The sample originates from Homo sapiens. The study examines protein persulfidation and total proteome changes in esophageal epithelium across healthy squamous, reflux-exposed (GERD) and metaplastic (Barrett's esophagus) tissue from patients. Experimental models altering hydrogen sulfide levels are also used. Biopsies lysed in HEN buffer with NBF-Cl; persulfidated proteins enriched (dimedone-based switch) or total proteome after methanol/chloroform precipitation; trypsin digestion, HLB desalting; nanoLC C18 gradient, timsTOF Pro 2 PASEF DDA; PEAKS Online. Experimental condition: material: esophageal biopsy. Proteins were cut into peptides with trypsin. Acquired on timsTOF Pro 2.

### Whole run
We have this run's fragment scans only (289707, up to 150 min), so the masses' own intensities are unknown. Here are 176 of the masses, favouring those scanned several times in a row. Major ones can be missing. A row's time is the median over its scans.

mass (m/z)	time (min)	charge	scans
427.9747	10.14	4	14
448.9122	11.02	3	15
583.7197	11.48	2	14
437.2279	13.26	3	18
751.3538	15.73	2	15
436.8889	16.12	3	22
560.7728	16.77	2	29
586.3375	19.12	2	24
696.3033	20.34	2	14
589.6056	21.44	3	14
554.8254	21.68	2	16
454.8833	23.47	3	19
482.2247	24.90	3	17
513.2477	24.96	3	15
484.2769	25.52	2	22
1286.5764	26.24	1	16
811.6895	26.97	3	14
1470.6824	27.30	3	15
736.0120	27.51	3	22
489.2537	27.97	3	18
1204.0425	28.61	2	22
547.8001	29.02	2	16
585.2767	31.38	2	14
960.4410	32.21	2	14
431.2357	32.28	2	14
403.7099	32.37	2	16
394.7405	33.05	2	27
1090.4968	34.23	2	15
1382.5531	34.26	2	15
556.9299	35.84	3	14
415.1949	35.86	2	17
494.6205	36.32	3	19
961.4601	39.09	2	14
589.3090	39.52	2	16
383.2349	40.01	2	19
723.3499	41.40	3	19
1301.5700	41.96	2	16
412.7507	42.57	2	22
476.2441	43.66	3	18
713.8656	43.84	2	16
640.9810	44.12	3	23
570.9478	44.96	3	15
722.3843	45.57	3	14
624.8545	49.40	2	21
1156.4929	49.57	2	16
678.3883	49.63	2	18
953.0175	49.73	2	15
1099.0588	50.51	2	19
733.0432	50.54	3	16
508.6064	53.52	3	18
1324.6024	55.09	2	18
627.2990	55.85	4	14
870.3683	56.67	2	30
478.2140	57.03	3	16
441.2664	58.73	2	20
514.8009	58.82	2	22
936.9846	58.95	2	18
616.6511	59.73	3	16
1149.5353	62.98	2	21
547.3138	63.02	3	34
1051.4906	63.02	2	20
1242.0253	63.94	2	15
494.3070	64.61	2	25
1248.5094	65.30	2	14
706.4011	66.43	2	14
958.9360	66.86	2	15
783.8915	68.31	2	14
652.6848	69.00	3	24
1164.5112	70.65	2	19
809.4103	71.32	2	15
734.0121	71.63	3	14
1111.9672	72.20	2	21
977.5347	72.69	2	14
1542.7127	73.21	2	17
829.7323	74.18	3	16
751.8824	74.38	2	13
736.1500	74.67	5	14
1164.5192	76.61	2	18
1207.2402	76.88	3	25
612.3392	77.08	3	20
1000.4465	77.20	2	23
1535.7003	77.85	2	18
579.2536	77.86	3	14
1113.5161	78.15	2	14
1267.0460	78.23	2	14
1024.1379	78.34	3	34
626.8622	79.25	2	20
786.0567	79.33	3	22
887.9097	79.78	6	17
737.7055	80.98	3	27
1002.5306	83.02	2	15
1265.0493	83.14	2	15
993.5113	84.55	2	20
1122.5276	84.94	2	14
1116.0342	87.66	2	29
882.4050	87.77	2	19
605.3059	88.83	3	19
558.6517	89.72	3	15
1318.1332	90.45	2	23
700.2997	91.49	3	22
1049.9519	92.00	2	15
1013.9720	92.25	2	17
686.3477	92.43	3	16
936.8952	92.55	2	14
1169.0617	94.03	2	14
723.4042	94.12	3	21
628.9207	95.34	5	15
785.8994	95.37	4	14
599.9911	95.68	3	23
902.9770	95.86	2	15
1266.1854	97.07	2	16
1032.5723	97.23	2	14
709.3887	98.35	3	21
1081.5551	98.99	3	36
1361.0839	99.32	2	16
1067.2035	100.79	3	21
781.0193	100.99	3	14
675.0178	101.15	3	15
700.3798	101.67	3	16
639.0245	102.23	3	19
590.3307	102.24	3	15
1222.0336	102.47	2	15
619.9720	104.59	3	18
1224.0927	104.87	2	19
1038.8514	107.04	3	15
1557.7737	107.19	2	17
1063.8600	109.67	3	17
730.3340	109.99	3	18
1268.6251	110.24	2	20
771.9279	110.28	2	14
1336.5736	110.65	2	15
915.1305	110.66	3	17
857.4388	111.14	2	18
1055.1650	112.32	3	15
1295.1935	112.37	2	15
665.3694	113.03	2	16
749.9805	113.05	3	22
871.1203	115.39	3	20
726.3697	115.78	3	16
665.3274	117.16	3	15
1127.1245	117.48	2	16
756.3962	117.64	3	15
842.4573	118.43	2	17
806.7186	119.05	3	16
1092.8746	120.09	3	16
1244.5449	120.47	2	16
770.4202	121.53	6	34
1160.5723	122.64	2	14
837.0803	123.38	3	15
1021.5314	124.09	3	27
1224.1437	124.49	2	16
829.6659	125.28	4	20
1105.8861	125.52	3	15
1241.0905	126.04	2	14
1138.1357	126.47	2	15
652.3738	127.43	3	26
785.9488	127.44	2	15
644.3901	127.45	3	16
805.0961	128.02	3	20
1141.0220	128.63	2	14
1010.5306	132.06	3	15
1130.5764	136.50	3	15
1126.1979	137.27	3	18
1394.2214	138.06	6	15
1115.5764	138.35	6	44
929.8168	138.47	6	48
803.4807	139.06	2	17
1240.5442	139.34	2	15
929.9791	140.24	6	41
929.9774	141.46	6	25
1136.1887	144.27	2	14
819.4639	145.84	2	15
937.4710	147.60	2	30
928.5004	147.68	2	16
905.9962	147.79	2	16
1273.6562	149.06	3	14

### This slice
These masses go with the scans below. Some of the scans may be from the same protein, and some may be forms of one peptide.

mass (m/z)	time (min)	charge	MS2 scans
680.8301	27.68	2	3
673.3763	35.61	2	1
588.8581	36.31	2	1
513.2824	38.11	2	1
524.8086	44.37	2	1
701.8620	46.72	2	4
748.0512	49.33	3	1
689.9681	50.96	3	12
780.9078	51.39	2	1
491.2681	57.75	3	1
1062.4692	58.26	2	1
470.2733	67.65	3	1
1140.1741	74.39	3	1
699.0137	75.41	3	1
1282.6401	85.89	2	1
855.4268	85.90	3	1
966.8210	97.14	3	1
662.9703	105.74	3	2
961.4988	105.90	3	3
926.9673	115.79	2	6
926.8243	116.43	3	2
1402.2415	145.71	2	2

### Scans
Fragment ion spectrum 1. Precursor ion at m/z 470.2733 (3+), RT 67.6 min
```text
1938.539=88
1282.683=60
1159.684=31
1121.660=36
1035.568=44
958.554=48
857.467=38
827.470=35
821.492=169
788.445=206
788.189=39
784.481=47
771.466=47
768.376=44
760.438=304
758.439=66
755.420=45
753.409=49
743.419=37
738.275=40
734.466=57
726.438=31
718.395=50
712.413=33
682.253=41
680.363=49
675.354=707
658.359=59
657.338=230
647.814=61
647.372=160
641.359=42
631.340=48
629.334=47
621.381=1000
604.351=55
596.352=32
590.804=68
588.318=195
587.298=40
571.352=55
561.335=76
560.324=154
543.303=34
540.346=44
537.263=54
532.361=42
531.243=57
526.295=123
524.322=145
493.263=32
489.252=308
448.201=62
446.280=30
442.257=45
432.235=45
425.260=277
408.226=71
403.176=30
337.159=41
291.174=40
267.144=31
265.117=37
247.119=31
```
Top candidate: RFQGVSLPVHLR
Estimated confidence: near certain
Source protein: Large ribosomal subunit protein mL39 (MRPL39, Q9NYK5)
Peak annotations: y3 425.26; y4 524.32; y5 621.38; y6 734.47; y7 821.49; b3 432.24; b4 489.25; b5 588.32; b6 675.35; b7 788.45; y5-17 604.35; b6-18 657.34; a5 560.32; a7 760.44

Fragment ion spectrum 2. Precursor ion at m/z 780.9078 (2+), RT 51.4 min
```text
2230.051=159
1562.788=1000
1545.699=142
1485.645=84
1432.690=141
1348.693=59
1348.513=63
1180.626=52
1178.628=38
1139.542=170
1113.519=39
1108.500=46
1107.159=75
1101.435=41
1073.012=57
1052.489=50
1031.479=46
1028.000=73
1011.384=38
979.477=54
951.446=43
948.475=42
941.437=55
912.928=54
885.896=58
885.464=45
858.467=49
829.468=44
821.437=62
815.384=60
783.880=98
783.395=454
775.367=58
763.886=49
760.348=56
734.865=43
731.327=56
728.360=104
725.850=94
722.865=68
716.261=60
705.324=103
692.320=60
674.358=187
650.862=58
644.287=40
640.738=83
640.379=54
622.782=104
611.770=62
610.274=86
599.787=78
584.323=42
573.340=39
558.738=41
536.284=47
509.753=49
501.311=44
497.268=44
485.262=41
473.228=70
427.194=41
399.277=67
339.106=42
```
Top candidate: no confident match

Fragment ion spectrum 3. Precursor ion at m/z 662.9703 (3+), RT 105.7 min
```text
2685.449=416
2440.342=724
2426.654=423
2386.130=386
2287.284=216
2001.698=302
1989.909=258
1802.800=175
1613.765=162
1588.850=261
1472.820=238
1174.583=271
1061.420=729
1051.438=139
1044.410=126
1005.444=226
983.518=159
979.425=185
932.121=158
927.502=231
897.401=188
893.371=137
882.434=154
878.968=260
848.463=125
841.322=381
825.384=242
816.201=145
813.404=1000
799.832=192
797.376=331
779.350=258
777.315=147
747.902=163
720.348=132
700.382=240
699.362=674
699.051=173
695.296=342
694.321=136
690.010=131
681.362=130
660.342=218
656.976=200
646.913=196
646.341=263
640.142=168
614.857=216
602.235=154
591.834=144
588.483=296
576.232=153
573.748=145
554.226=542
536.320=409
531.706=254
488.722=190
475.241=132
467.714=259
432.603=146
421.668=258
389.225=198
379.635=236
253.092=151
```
Top candidate: IAQDLEM[Oxidation]YGINYFEIK and an aluminium ion in place of three protons (+23.958 Da), position not fixed by the fragments
Estimated confidence: toss-up
Source protein: Ezrin (EZR, P15311), if the peptide is right
Peak annotations: y5 699.36; y6 813.40; y8 983.52; y14 1802.80; b7 841.32; b9 1061.42; y5-18 681.36; y14-17(2+) 893.37; b9-17 1044.41; precursor-18(3+) 656.98

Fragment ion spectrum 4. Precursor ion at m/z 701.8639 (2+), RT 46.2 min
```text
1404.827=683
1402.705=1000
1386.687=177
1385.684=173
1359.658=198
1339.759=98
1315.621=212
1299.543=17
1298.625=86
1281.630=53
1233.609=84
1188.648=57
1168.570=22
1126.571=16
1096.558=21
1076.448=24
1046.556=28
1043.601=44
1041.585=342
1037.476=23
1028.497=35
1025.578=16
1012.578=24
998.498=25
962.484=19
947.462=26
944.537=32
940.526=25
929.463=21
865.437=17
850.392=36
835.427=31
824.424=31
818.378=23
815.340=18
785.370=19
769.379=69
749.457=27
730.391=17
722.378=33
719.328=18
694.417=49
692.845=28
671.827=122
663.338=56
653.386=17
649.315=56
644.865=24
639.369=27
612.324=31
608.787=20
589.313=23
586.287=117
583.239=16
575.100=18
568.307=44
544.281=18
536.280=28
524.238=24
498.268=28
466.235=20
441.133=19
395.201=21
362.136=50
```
Top candidate: DVM[Oxidation]PEVNKVLDK
Estimated confidence: very likely
Source protein: Glucose-6-phosphate isomerase (GPI, P06744)
Peak annotations: y8 944.54; y9 1041.59; b3 362.14; b9 1028.50; b8-64 865.44; precursor-18(2+) 692.85

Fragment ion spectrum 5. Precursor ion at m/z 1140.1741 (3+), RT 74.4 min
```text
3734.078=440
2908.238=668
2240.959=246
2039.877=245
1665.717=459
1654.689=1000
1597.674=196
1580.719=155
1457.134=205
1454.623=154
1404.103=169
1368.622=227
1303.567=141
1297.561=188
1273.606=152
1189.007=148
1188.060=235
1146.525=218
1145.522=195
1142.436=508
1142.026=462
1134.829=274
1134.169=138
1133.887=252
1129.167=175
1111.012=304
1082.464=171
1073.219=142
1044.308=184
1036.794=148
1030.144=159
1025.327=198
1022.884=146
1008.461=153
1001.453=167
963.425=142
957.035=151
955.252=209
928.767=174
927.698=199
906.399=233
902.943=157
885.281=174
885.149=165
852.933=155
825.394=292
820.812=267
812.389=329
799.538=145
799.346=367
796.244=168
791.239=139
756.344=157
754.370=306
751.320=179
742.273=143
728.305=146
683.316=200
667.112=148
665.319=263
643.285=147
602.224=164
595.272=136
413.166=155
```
Top candidate: [Gln->pyro-Glu]-QLSQATAAATNHTTDNGVGPEEESVDPNQYYK
Estimated confidence: very likely
Source protein: Lysine--tRNA ligase (KARS1, Q15046)
Peak annotations: y6 812.39; y13 1597.67; y13(2+) 799.35; y14 1654.69; y18 2039.88; y23(2+) 1297.56; y25(2+) 1368.62; y26(2+) 1404.10; y27 2908.24; y27(2+) 1454.62; b7 683.32; b8 754.37; b9 825.39; b17 1665.72; y8-18 1008.46; b6-17 595.27; b7-18 665.32; precursor-18(3+) 1134.17

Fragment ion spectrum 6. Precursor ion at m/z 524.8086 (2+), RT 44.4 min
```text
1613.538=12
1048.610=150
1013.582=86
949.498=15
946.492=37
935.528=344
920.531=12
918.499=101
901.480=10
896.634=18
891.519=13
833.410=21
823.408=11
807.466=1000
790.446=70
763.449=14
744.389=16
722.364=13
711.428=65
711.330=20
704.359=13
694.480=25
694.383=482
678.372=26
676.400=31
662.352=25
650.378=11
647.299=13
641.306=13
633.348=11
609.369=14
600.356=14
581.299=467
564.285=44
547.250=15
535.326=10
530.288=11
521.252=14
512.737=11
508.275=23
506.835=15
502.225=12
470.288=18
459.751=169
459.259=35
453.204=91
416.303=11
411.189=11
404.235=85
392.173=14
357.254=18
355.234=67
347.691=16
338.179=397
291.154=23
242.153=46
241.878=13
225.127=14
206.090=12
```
Top candidate: LQLIKDYR
Estimated confidence: near certain
Source protein: 14-3-3 protein theta (YWHAQ, P27348)
Peak annotations: y2 338.18; y3 453.20; y4 581.30; y4(2+) 291.15; y5 694.38; y5(2+) 347.69; y6 807.47; y6(2+) 404.24; y7 935.53; b2 242.15; b3 355.23; b6 711.43; y4-17 564.29; y6-17 790.45; y7-17 918.50; y7-18(2+) 459.26; y7-17(2+) 459.75; b2-17 225.13; precursor 1048.61

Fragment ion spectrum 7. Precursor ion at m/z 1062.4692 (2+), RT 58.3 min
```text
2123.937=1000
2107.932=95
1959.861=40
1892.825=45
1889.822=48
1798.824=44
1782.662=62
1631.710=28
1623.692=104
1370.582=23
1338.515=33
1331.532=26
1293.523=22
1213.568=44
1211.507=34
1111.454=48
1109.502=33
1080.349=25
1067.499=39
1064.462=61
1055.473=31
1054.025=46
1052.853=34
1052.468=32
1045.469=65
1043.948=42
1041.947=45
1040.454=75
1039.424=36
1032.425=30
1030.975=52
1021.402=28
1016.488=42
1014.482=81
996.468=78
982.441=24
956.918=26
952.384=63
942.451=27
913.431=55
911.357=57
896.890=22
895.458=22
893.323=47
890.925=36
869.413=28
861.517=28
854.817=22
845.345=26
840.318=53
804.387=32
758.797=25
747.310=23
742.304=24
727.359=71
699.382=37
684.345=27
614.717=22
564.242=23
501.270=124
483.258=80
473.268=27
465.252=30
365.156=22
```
Top candidate: ISQTAPEWTAQAM[Oxidation]EAQM[Oxidation]AQ
Estimated confidence: near certain
Source protein: COP9 signalosome complex subunit 4 (COPS4, Q9BT78)
Peak annotations: y3 365.16; y5 564.24; y7 840.32; y8 911.36; y9 1039.42; y11 1211.51; y14 1623.69; b5 501.27; b7 727.36; b8 913.43; b9 1014.48; b11 1213.57; b15 1631.71; y9-18 1021.40; b5-18 483.26; b9-18 996.47; b10-18 1067.50; b17-17 1889.82; b18-18 1959.86; a5 473.27; precursor 2123.94

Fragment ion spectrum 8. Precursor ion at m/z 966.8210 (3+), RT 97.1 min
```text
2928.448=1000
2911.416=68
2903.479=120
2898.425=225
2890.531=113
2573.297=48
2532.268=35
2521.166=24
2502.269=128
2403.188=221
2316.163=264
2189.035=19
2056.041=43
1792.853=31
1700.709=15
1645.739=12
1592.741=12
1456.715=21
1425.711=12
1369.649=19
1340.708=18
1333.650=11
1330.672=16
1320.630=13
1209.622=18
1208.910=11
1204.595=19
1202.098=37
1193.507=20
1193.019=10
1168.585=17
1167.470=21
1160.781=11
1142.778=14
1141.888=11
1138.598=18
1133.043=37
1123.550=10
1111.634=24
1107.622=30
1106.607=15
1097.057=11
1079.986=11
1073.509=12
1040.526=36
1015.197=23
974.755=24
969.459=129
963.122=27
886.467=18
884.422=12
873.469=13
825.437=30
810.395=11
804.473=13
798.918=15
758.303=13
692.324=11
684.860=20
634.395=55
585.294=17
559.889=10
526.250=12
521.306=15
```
Top candidate: unknown

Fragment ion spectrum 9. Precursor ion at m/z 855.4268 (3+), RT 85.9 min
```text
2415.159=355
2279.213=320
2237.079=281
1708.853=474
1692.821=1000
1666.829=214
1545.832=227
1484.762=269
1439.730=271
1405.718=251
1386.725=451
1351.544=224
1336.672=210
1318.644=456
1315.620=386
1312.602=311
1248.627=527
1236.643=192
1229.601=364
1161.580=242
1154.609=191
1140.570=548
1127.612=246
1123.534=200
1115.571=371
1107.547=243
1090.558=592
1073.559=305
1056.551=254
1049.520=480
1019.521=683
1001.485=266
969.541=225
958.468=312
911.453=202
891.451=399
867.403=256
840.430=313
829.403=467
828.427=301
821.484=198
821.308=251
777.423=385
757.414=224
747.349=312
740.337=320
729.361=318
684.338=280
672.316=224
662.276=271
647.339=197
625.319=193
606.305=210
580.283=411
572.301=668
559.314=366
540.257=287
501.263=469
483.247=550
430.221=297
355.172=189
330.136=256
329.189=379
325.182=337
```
Top candidate: TVQTAAANAASTAASSAAQNAFKGNQI
Estimated confidence: very likely
Source protein: Secretory carrier-associated membrane protein 1 (SCAMP1, O15126)
Peak annotations: y5 559.31; y7 777.42; y8 891.45; y9 1019.52; y10 1090.56; y11 1161.58; y12 1248.63; b4 430.22; b5 501.26; b6 572.30; b9 828.43; b14 1229.60; y13-17 1318.64; b5-18 483.25; b7-18 625.32; b13-18 1140.57; b26-18 2415.16

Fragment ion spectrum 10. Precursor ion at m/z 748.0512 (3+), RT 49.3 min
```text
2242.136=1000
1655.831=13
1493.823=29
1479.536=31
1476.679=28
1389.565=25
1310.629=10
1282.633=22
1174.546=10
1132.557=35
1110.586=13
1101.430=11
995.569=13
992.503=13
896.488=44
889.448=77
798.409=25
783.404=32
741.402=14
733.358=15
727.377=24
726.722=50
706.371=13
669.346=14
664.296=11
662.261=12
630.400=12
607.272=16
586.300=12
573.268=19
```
Top candidate: NRSNTPILVDGKDVM[Oxidation]PEVNK
Estimated confidence: very likely
Source protein: Glucose-6-phosphate isomerase (GPI, P06744)
Peak annotations: y6 733.36; y10 1132.56; b5 573.27; b7 783.40; b8 896.49; b9 995.57; b10 1110.59; precursor 2242.14

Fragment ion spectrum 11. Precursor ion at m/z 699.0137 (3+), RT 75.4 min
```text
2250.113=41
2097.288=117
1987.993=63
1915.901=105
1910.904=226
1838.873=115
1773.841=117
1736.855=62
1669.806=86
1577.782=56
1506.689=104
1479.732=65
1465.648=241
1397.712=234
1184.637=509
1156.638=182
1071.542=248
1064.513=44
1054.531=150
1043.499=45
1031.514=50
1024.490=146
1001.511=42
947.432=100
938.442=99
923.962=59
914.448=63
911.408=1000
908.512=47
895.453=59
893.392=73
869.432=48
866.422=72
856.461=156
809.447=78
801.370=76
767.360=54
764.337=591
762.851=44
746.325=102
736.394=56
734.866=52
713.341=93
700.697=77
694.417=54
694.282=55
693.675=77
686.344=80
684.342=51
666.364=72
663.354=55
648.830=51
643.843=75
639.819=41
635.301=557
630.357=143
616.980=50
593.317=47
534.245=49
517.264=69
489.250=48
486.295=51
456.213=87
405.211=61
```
Top candidate: ALGM[Oxidation]KLPETNLFETEETR
Estimated confidence: near certain
Source protein: Lysine--tRNA ligase (KARS1, Q15046)
Peak annotations: y3 405.21; y4 534.25; y5 635.30; y6 764.34; y7 911.41; y7(2+) 456.21; y8 1024.49; y16 1910.90; b6 630.36; b8 856.46; b10 1071.54; b11 1184.64; b12(2+) 666.36; y6-18 746.33; y7-18 893.39; y16-17(2+) 947.43; b10-17 1054.53; a11 1156.64

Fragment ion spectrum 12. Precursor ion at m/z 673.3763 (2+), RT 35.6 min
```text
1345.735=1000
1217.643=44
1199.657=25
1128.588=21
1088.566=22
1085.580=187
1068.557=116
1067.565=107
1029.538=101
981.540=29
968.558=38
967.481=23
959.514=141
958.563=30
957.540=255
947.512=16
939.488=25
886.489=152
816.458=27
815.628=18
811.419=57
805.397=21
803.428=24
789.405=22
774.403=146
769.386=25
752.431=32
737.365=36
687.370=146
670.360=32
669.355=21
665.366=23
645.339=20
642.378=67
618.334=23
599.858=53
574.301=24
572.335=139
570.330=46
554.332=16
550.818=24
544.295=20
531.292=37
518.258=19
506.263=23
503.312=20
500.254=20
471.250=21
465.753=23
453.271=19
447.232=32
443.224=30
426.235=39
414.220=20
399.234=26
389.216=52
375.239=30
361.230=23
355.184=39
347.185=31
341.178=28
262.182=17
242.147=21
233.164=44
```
Top candidate: FLQAAKDPSAVAK
Estimated confidence: near certain
Source protein: Glucose-6-phosphate isomerase (GPI, P06744)
Peak annotations: y6 572.34; y7 687.37; y9 886.49; y10 957.54; y11 1085.58; b3 389.22; b5 531.29; b7 774.40; b10 1029.54; b11 1128.59; b12 1199.66; y6-18 554.33; y7-18 669.36; y8-18(2+) 399.23; y11-18 1067.57; y11-17 1068.56; b4-17 443.22; b10-18(2+) 506.26; a2 233.16; a3 361.23; precursor 1345.74; int(LQ) 242.15; int(KDP) 341.18; int(PSAVA) 426.24

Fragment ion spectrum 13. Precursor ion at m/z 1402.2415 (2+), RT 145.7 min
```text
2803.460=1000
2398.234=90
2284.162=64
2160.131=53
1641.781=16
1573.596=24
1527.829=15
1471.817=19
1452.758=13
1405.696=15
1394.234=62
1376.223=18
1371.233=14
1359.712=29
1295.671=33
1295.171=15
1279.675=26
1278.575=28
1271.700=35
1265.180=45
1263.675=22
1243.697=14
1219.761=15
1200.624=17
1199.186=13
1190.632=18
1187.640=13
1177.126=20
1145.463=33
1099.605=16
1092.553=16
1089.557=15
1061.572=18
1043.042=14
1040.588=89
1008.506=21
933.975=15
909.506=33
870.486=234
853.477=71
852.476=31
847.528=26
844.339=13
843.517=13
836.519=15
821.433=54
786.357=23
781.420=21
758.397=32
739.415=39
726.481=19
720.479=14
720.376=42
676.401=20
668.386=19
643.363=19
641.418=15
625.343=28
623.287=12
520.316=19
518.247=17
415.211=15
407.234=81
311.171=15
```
Top candidate: TITDVINIGIGGSDLGPLM[Oxidation]VTEALKPY
Estimated confidence: likely
Also possible: TITDVINIGIGGSDLGP[Oxidation]LMVTEALKPY, long shot
Source protein: Glucose-6-phosphate isomerase (GPI, P06744)
Peak annotations under the best match: y3 407.23; y4 520.32; y6 720.38; y7 821.43; y25(2+) 1295.17; b6 643.36; b8 870.49; b10 1040.59; b23 2284.16; b6-18 625.34; b8-18 852.48; b8-17 853.48; b9-18 909.51; b15-17 1452.76; precursor 2803.46; y25(2+) iso1 1295.67

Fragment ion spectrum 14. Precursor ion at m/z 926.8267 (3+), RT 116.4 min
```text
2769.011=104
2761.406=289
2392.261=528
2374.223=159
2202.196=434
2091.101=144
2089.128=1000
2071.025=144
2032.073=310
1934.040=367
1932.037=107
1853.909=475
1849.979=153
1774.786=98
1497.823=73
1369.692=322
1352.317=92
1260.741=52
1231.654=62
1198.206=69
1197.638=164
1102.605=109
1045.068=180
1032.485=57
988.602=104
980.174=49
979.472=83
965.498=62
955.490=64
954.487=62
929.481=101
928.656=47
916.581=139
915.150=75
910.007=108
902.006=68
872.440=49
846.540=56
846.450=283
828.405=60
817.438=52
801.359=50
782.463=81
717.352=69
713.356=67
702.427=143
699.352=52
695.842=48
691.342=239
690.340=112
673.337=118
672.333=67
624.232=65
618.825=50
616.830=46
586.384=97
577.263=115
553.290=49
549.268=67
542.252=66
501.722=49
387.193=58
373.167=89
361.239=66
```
Top candidate: GTDLW[Trp->Kynurenin]LGVDALGLNIYEKDDKLTPK
Estimated confidence: toss-up
Source protein: Ezrin (EZR, P15311), if the peptide is right
Peak annotations: y5 586.38; y10(2+) 618.83; y14(2+) 817.44; y18 2032.07; y19 2089.13; y19(2+) 1045.07; y20 2202.20; y21 2392.26; b4 387.19; b5 577.26; b6 690.34; b8 846.45; b10 1032.49; y21-18 2374.22; b6-18 672.33; a5 549.27

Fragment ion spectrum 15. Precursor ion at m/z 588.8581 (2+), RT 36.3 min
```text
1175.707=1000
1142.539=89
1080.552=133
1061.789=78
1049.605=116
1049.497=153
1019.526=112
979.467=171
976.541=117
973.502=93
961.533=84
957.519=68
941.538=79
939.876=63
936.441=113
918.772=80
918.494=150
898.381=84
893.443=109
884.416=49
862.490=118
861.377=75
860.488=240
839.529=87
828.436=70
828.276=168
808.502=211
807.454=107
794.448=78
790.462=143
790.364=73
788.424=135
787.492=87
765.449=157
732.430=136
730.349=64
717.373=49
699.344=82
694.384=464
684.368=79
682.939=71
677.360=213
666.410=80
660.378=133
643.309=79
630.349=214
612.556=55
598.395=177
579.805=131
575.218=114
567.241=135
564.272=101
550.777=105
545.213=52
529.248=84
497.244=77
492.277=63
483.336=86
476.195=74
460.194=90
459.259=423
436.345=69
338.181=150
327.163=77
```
Relative to scan 6, this peptide measures about 128.10 Da heavier. Shared peaks include scan 6's y2 and y5. Moved by the same mass: scan 6's b3 to 483.34 (b4 here), b6 to 839.53 (b7 here).
Top candidate: KLQLIKDYR
Estimated confidence: likely
Source protein: 14-3-3 protein theta (YWHAQ, P27348), if the peptide is right
Peak annotations: y2 338.18; y5 694.38; b4 483.34; b7 839.53; y4-17 564.27; y5-17 677.36; y7-17 918.49; y7-18(2+) 459.26

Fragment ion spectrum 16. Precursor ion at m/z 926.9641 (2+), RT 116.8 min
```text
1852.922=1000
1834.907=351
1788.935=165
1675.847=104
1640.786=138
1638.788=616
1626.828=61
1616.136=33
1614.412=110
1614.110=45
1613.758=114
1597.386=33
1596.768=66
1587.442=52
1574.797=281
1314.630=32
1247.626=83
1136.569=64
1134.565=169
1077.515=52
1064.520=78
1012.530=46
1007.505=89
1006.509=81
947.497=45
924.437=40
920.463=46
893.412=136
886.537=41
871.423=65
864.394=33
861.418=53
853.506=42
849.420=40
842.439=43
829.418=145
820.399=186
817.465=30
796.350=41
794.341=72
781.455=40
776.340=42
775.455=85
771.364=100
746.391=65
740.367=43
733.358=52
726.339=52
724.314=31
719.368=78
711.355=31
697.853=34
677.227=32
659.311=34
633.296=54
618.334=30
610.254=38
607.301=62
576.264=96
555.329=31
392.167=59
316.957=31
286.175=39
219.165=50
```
Top candidate: LTPFM[Oxidation]LGALVAM[Oxidation]YEHK
Estimated confidence: near certain
Source protein: Glucose-6-phosphate isomerase (GPI, P06744)
Peak annotations: y4 576.26; y6 794.34; y7 893.41; y8 1006.51; y9 1077.52; y10 1134.57; y11 1247.63; y12(2+) 697.85; y13(2+) 771.36; y14 1638.79; b6 719.37; y5-64 659.31; y6-18 776.34; y14-64 1574.80; y15-64 1675.85; y15-18(2+) 861.42; b8-18 829.42; precursor 1852.92; y8 iso1 1007.51

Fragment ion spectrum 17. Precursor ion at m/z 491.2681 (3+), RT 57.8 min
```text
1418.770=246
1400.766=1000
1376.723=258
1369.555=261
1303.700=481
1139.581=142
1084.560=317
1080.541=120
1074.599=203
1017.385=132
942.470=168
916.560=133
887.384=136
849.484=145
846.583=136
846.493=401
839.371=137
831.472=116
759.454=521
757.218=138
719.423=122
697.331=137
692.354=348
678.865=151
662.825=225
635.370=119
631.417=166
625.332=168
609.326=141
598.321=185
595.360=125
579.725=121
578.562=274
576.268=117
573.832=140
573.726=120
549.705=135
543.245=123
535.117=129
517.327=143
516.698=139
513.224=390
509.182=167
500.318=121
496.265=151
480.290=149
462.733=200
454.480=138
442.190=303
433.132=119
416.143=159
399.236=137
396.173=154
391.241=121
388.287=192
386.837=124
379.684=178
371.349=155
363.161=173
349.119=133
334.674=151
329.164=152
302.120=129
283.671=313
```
Top candidate: APSAADLSEIEIKK
Estimated confidence: near certain
Source protein: Isoform 2 of SH3 domain-containing kinase-binding protein 1 (SH3KBP1, Q96B97-2)
Peak annotations: y3 388.29; y4 517.33; y6 759.45; y7 846.49; y8(2+) 480.29; y9 1074.60; y12 1303.70; y13 1400.77; b6 513.22; y13-17(2+) 692.35; int(PSAAD) 442.19

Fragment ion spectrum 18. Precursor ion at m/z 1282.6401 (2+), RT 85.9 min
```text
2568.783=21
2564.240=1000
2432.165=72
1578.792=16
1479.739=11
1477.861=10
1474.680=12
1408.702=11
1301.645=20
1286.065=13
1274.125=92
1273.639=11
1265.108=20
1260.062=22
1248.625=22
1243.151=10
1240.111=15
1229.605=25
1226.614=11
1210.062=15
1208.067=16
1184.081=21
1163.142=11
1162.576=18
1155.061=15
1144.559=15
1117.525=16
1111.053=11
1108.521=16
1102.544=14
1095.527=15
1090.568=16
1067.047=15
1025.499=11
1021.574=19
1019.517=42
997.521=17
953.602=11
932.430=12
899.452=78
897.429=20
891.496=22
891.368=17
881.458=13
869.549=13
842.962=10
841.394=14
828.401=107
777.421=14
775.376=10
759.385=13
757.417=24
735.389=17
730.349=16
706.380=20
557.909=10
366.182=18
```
The same neutral mass as scan 9, in a different charge state and at about the same time. The peaks in common include that scan's b14, y7, y9, y10 and y12.
Top candidate: TVQTAAANAASTAASSAAQNAFKGNQI
Estimated confidence: very likely
Source protein: Secretory carrier-associated membrane protein 1 (SCAMP1, O15126)
Peak annotations: y6 706.38; y7 777.42; y9 1019.52; y10 1090.57; y12 1248.63; y16 1578.79; b10 899.45; b14 1229.61; y11-17 1144.56; b26-18(2+) 1208.07; precursor-18(2+) 1273.64; precursor-17(2+) 1274.13; precursor 2564.24

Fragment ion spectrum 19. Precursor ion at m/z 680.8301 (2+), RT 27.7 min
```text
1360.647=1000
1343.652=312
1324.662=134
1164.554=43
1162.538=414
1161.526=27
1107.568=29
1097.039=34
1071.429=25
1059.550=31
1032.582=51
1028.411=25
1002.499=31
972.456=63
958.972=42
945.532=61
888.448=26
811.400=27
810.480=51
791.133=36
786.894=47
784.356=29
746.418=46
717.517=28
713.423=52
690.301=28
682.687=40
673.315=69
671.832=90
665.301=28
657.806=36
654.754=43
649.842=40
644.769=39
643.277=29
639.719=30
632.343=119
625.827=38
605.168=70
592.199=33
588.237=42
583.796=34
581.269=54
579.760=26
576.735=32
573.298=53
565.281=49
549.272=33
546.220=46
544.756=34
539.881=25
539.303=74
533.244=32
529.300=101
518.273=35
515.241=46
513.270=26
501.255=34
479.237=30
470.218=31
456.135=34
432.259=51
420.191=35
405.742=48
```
Top candidate: not identified

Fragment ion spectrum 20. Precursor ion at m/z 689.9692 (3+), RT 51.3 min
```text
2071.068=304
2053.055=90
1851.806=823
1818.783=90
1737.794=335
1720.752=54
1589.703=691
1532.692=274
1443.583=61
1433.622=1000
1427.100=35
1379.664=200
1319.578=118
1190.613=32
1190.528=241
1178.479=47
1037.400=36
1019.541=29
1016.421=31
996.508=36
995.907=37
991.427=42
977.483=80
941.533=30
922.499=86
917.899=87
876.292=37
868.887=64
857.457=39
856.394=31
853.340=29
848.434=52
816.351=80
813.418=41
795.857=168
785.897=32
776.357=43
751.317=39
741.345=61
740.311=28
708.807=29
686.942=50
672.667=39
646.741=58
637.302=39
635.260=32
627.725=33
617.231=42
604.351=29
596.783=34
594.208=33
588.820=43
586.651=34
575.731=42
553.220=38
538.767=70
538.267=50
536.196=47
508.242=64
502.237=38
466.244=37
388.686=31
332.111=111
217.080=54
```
Top candidate: no reliable match

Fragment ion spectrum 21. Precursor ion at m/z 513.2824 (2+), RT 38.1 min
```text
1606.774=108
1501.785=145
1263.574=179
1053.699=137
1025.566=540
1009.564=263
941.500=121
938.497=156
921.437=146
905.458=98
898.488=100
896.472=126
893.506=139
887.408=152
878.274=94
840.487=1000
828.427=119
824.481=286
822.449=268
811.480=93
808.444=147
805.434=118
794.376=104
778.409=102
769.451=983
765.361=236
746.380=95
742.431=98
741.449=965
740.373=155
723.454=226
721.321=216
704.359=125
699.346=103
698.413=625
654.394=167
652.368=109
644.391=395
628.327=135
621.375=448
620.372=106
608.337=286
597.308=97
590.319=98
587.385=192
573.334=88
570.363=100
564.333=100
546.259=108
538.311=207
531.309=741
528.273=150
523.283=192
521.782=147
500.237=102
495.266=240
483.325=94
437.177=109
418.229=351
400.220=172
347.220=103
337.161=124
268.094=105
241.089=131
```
Top candidate: SNT[Dehydrated]PILVDGK
Estimated confidence: likely
Also possible: S[Dehydrated]NTPILVDGK, long shot
Source protein: Glucose-6-phosphate isomerase (GPI, P06744)
Peak annotations under the best match: y4 418.23; y5 531.31; y6 644.39; y7 741.45; y8 824.48; b5 495.27; b6 608.34; b8 822.45; y4-18 400.22; y7-18 723.45; b3-17 268.09; b6-18 590.32

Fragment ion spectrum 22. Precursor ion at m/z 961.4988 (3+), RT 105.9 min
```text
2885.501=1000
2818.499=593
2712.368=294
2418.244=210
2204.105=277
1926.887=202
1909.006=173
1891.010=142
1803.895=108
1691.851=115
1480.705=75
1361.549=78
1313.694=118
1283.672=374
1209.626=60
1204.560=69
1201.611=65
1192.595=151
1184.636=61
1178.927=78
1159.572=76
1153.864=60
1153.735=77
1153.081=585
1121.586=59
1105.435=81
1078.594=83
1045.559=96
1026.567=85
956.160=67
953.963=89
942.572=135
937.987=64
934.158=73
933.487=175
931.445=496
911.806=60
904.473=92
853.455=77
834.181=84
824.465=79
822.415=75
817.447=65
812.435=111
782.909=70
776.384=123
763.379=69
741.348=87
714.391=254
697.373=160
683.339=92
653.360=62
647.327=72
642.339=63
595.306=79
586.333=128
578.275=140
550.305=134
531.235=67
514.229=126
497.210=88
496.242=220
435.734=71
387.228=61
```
Top candidate: VAM[Oxidation]FLTDSNNIKEVLLFPAM[Oxidation]KPEDK
Estimated confidence: very likely
Source protein: Lysine--tRNA ligase (KARS1, Q15046)
Peak annotations: y8 931.45; y19 2204.11; y20(2+) 1153.08; y21 2418.24; y21(2+) 1209.63; y23 2712.37; b15 1691.85; b11-18 1204.56

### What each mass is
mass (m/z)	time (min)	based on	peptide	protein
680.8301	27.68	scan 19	unassigned	-
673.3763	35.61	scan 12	FLQAAKDPSAVAK	GPI
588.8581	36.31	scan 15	KLQLIKDYR (uncertain)	YWHAQ, if the peptide is right
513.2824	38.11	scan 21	SNT[Dehydrated]PILVDGK (site uncertain)	GPI
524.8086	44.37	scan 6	LQLIKDYR	YWHAQ
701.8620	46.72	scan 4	DVM[Oxidation]PEVNKVLDK	GPI
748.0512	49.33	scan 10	NRSNTPILVDGKDVM[Oxidation]PEVNK	GPI
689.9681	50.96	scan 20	unassigned	-
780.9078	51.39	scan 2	unassigned	-
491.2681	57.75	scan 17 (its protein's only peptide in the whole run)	APSAADLSEIEIKK	SH3KBP1 (rests on one peptide)
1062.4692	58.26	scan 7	ISQTAPEWTAQAM[Oxidation]EAQM[Oxidation]AQ	COPS4
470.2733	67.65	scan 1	RFQGVSLPVHLR	MRPL39
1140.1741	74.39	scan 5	[Gln->pyro-Glu]-QLSQATAAATNHTTDNGVGPEEESVDPNQYYK	KARS1
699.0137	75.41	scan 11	ALGM[Oxidation]KLPETNLFETEETR	KARS1
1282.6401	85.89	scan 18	TVQTAAANAASTAASSAAQNAFKGNQI	SCAMP1
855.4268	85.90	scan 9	TVQTAAANAASTAASSAAQNAFKGNQI	SCAMP1
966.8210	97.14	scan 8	unassigned	-
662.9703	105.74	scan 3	IAQDLEM[Oxidation]YGINYFEIK, carrying an aluminium ion in place of three protons (+23.958 Da) at an undetermined site (only a guess)	EZR, if the peptide is right
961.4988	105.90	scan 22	VAM[Oxidation]FLTDSNNIKEVLLFPAM[Oxidation]KPEDK	KARS1
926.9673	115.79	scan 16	LTPFM[Oxidation]LGALVAM[Oxidation]YEHK	GPI
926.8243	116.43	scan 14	GTDLW[Trp->Kynurenin]LGVDALGLNIYEKDDKLTPK (only a guess)	EZR, if the peptide is right
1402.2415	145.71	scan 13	TITDVINIGIGGSDLGPLM[Oxidation]VTEALKPY (site uncertain)	GPI

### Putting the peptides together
- Scans 4, 10, 12, 13, 16 and 21: 6 peptides of Glucose-6-phosphate isomerase (GPI, P06744). These scans cover residues 105-128, 148-174, 229-241 and 482-497 of its 558 residues.
- Scans 5, 11 and 22: 3 peptides of Lysine--tRNA ligase (KARS1, Q15046). These scans cover residues 47-78, 403-420 and 554-578 of its 597 residues.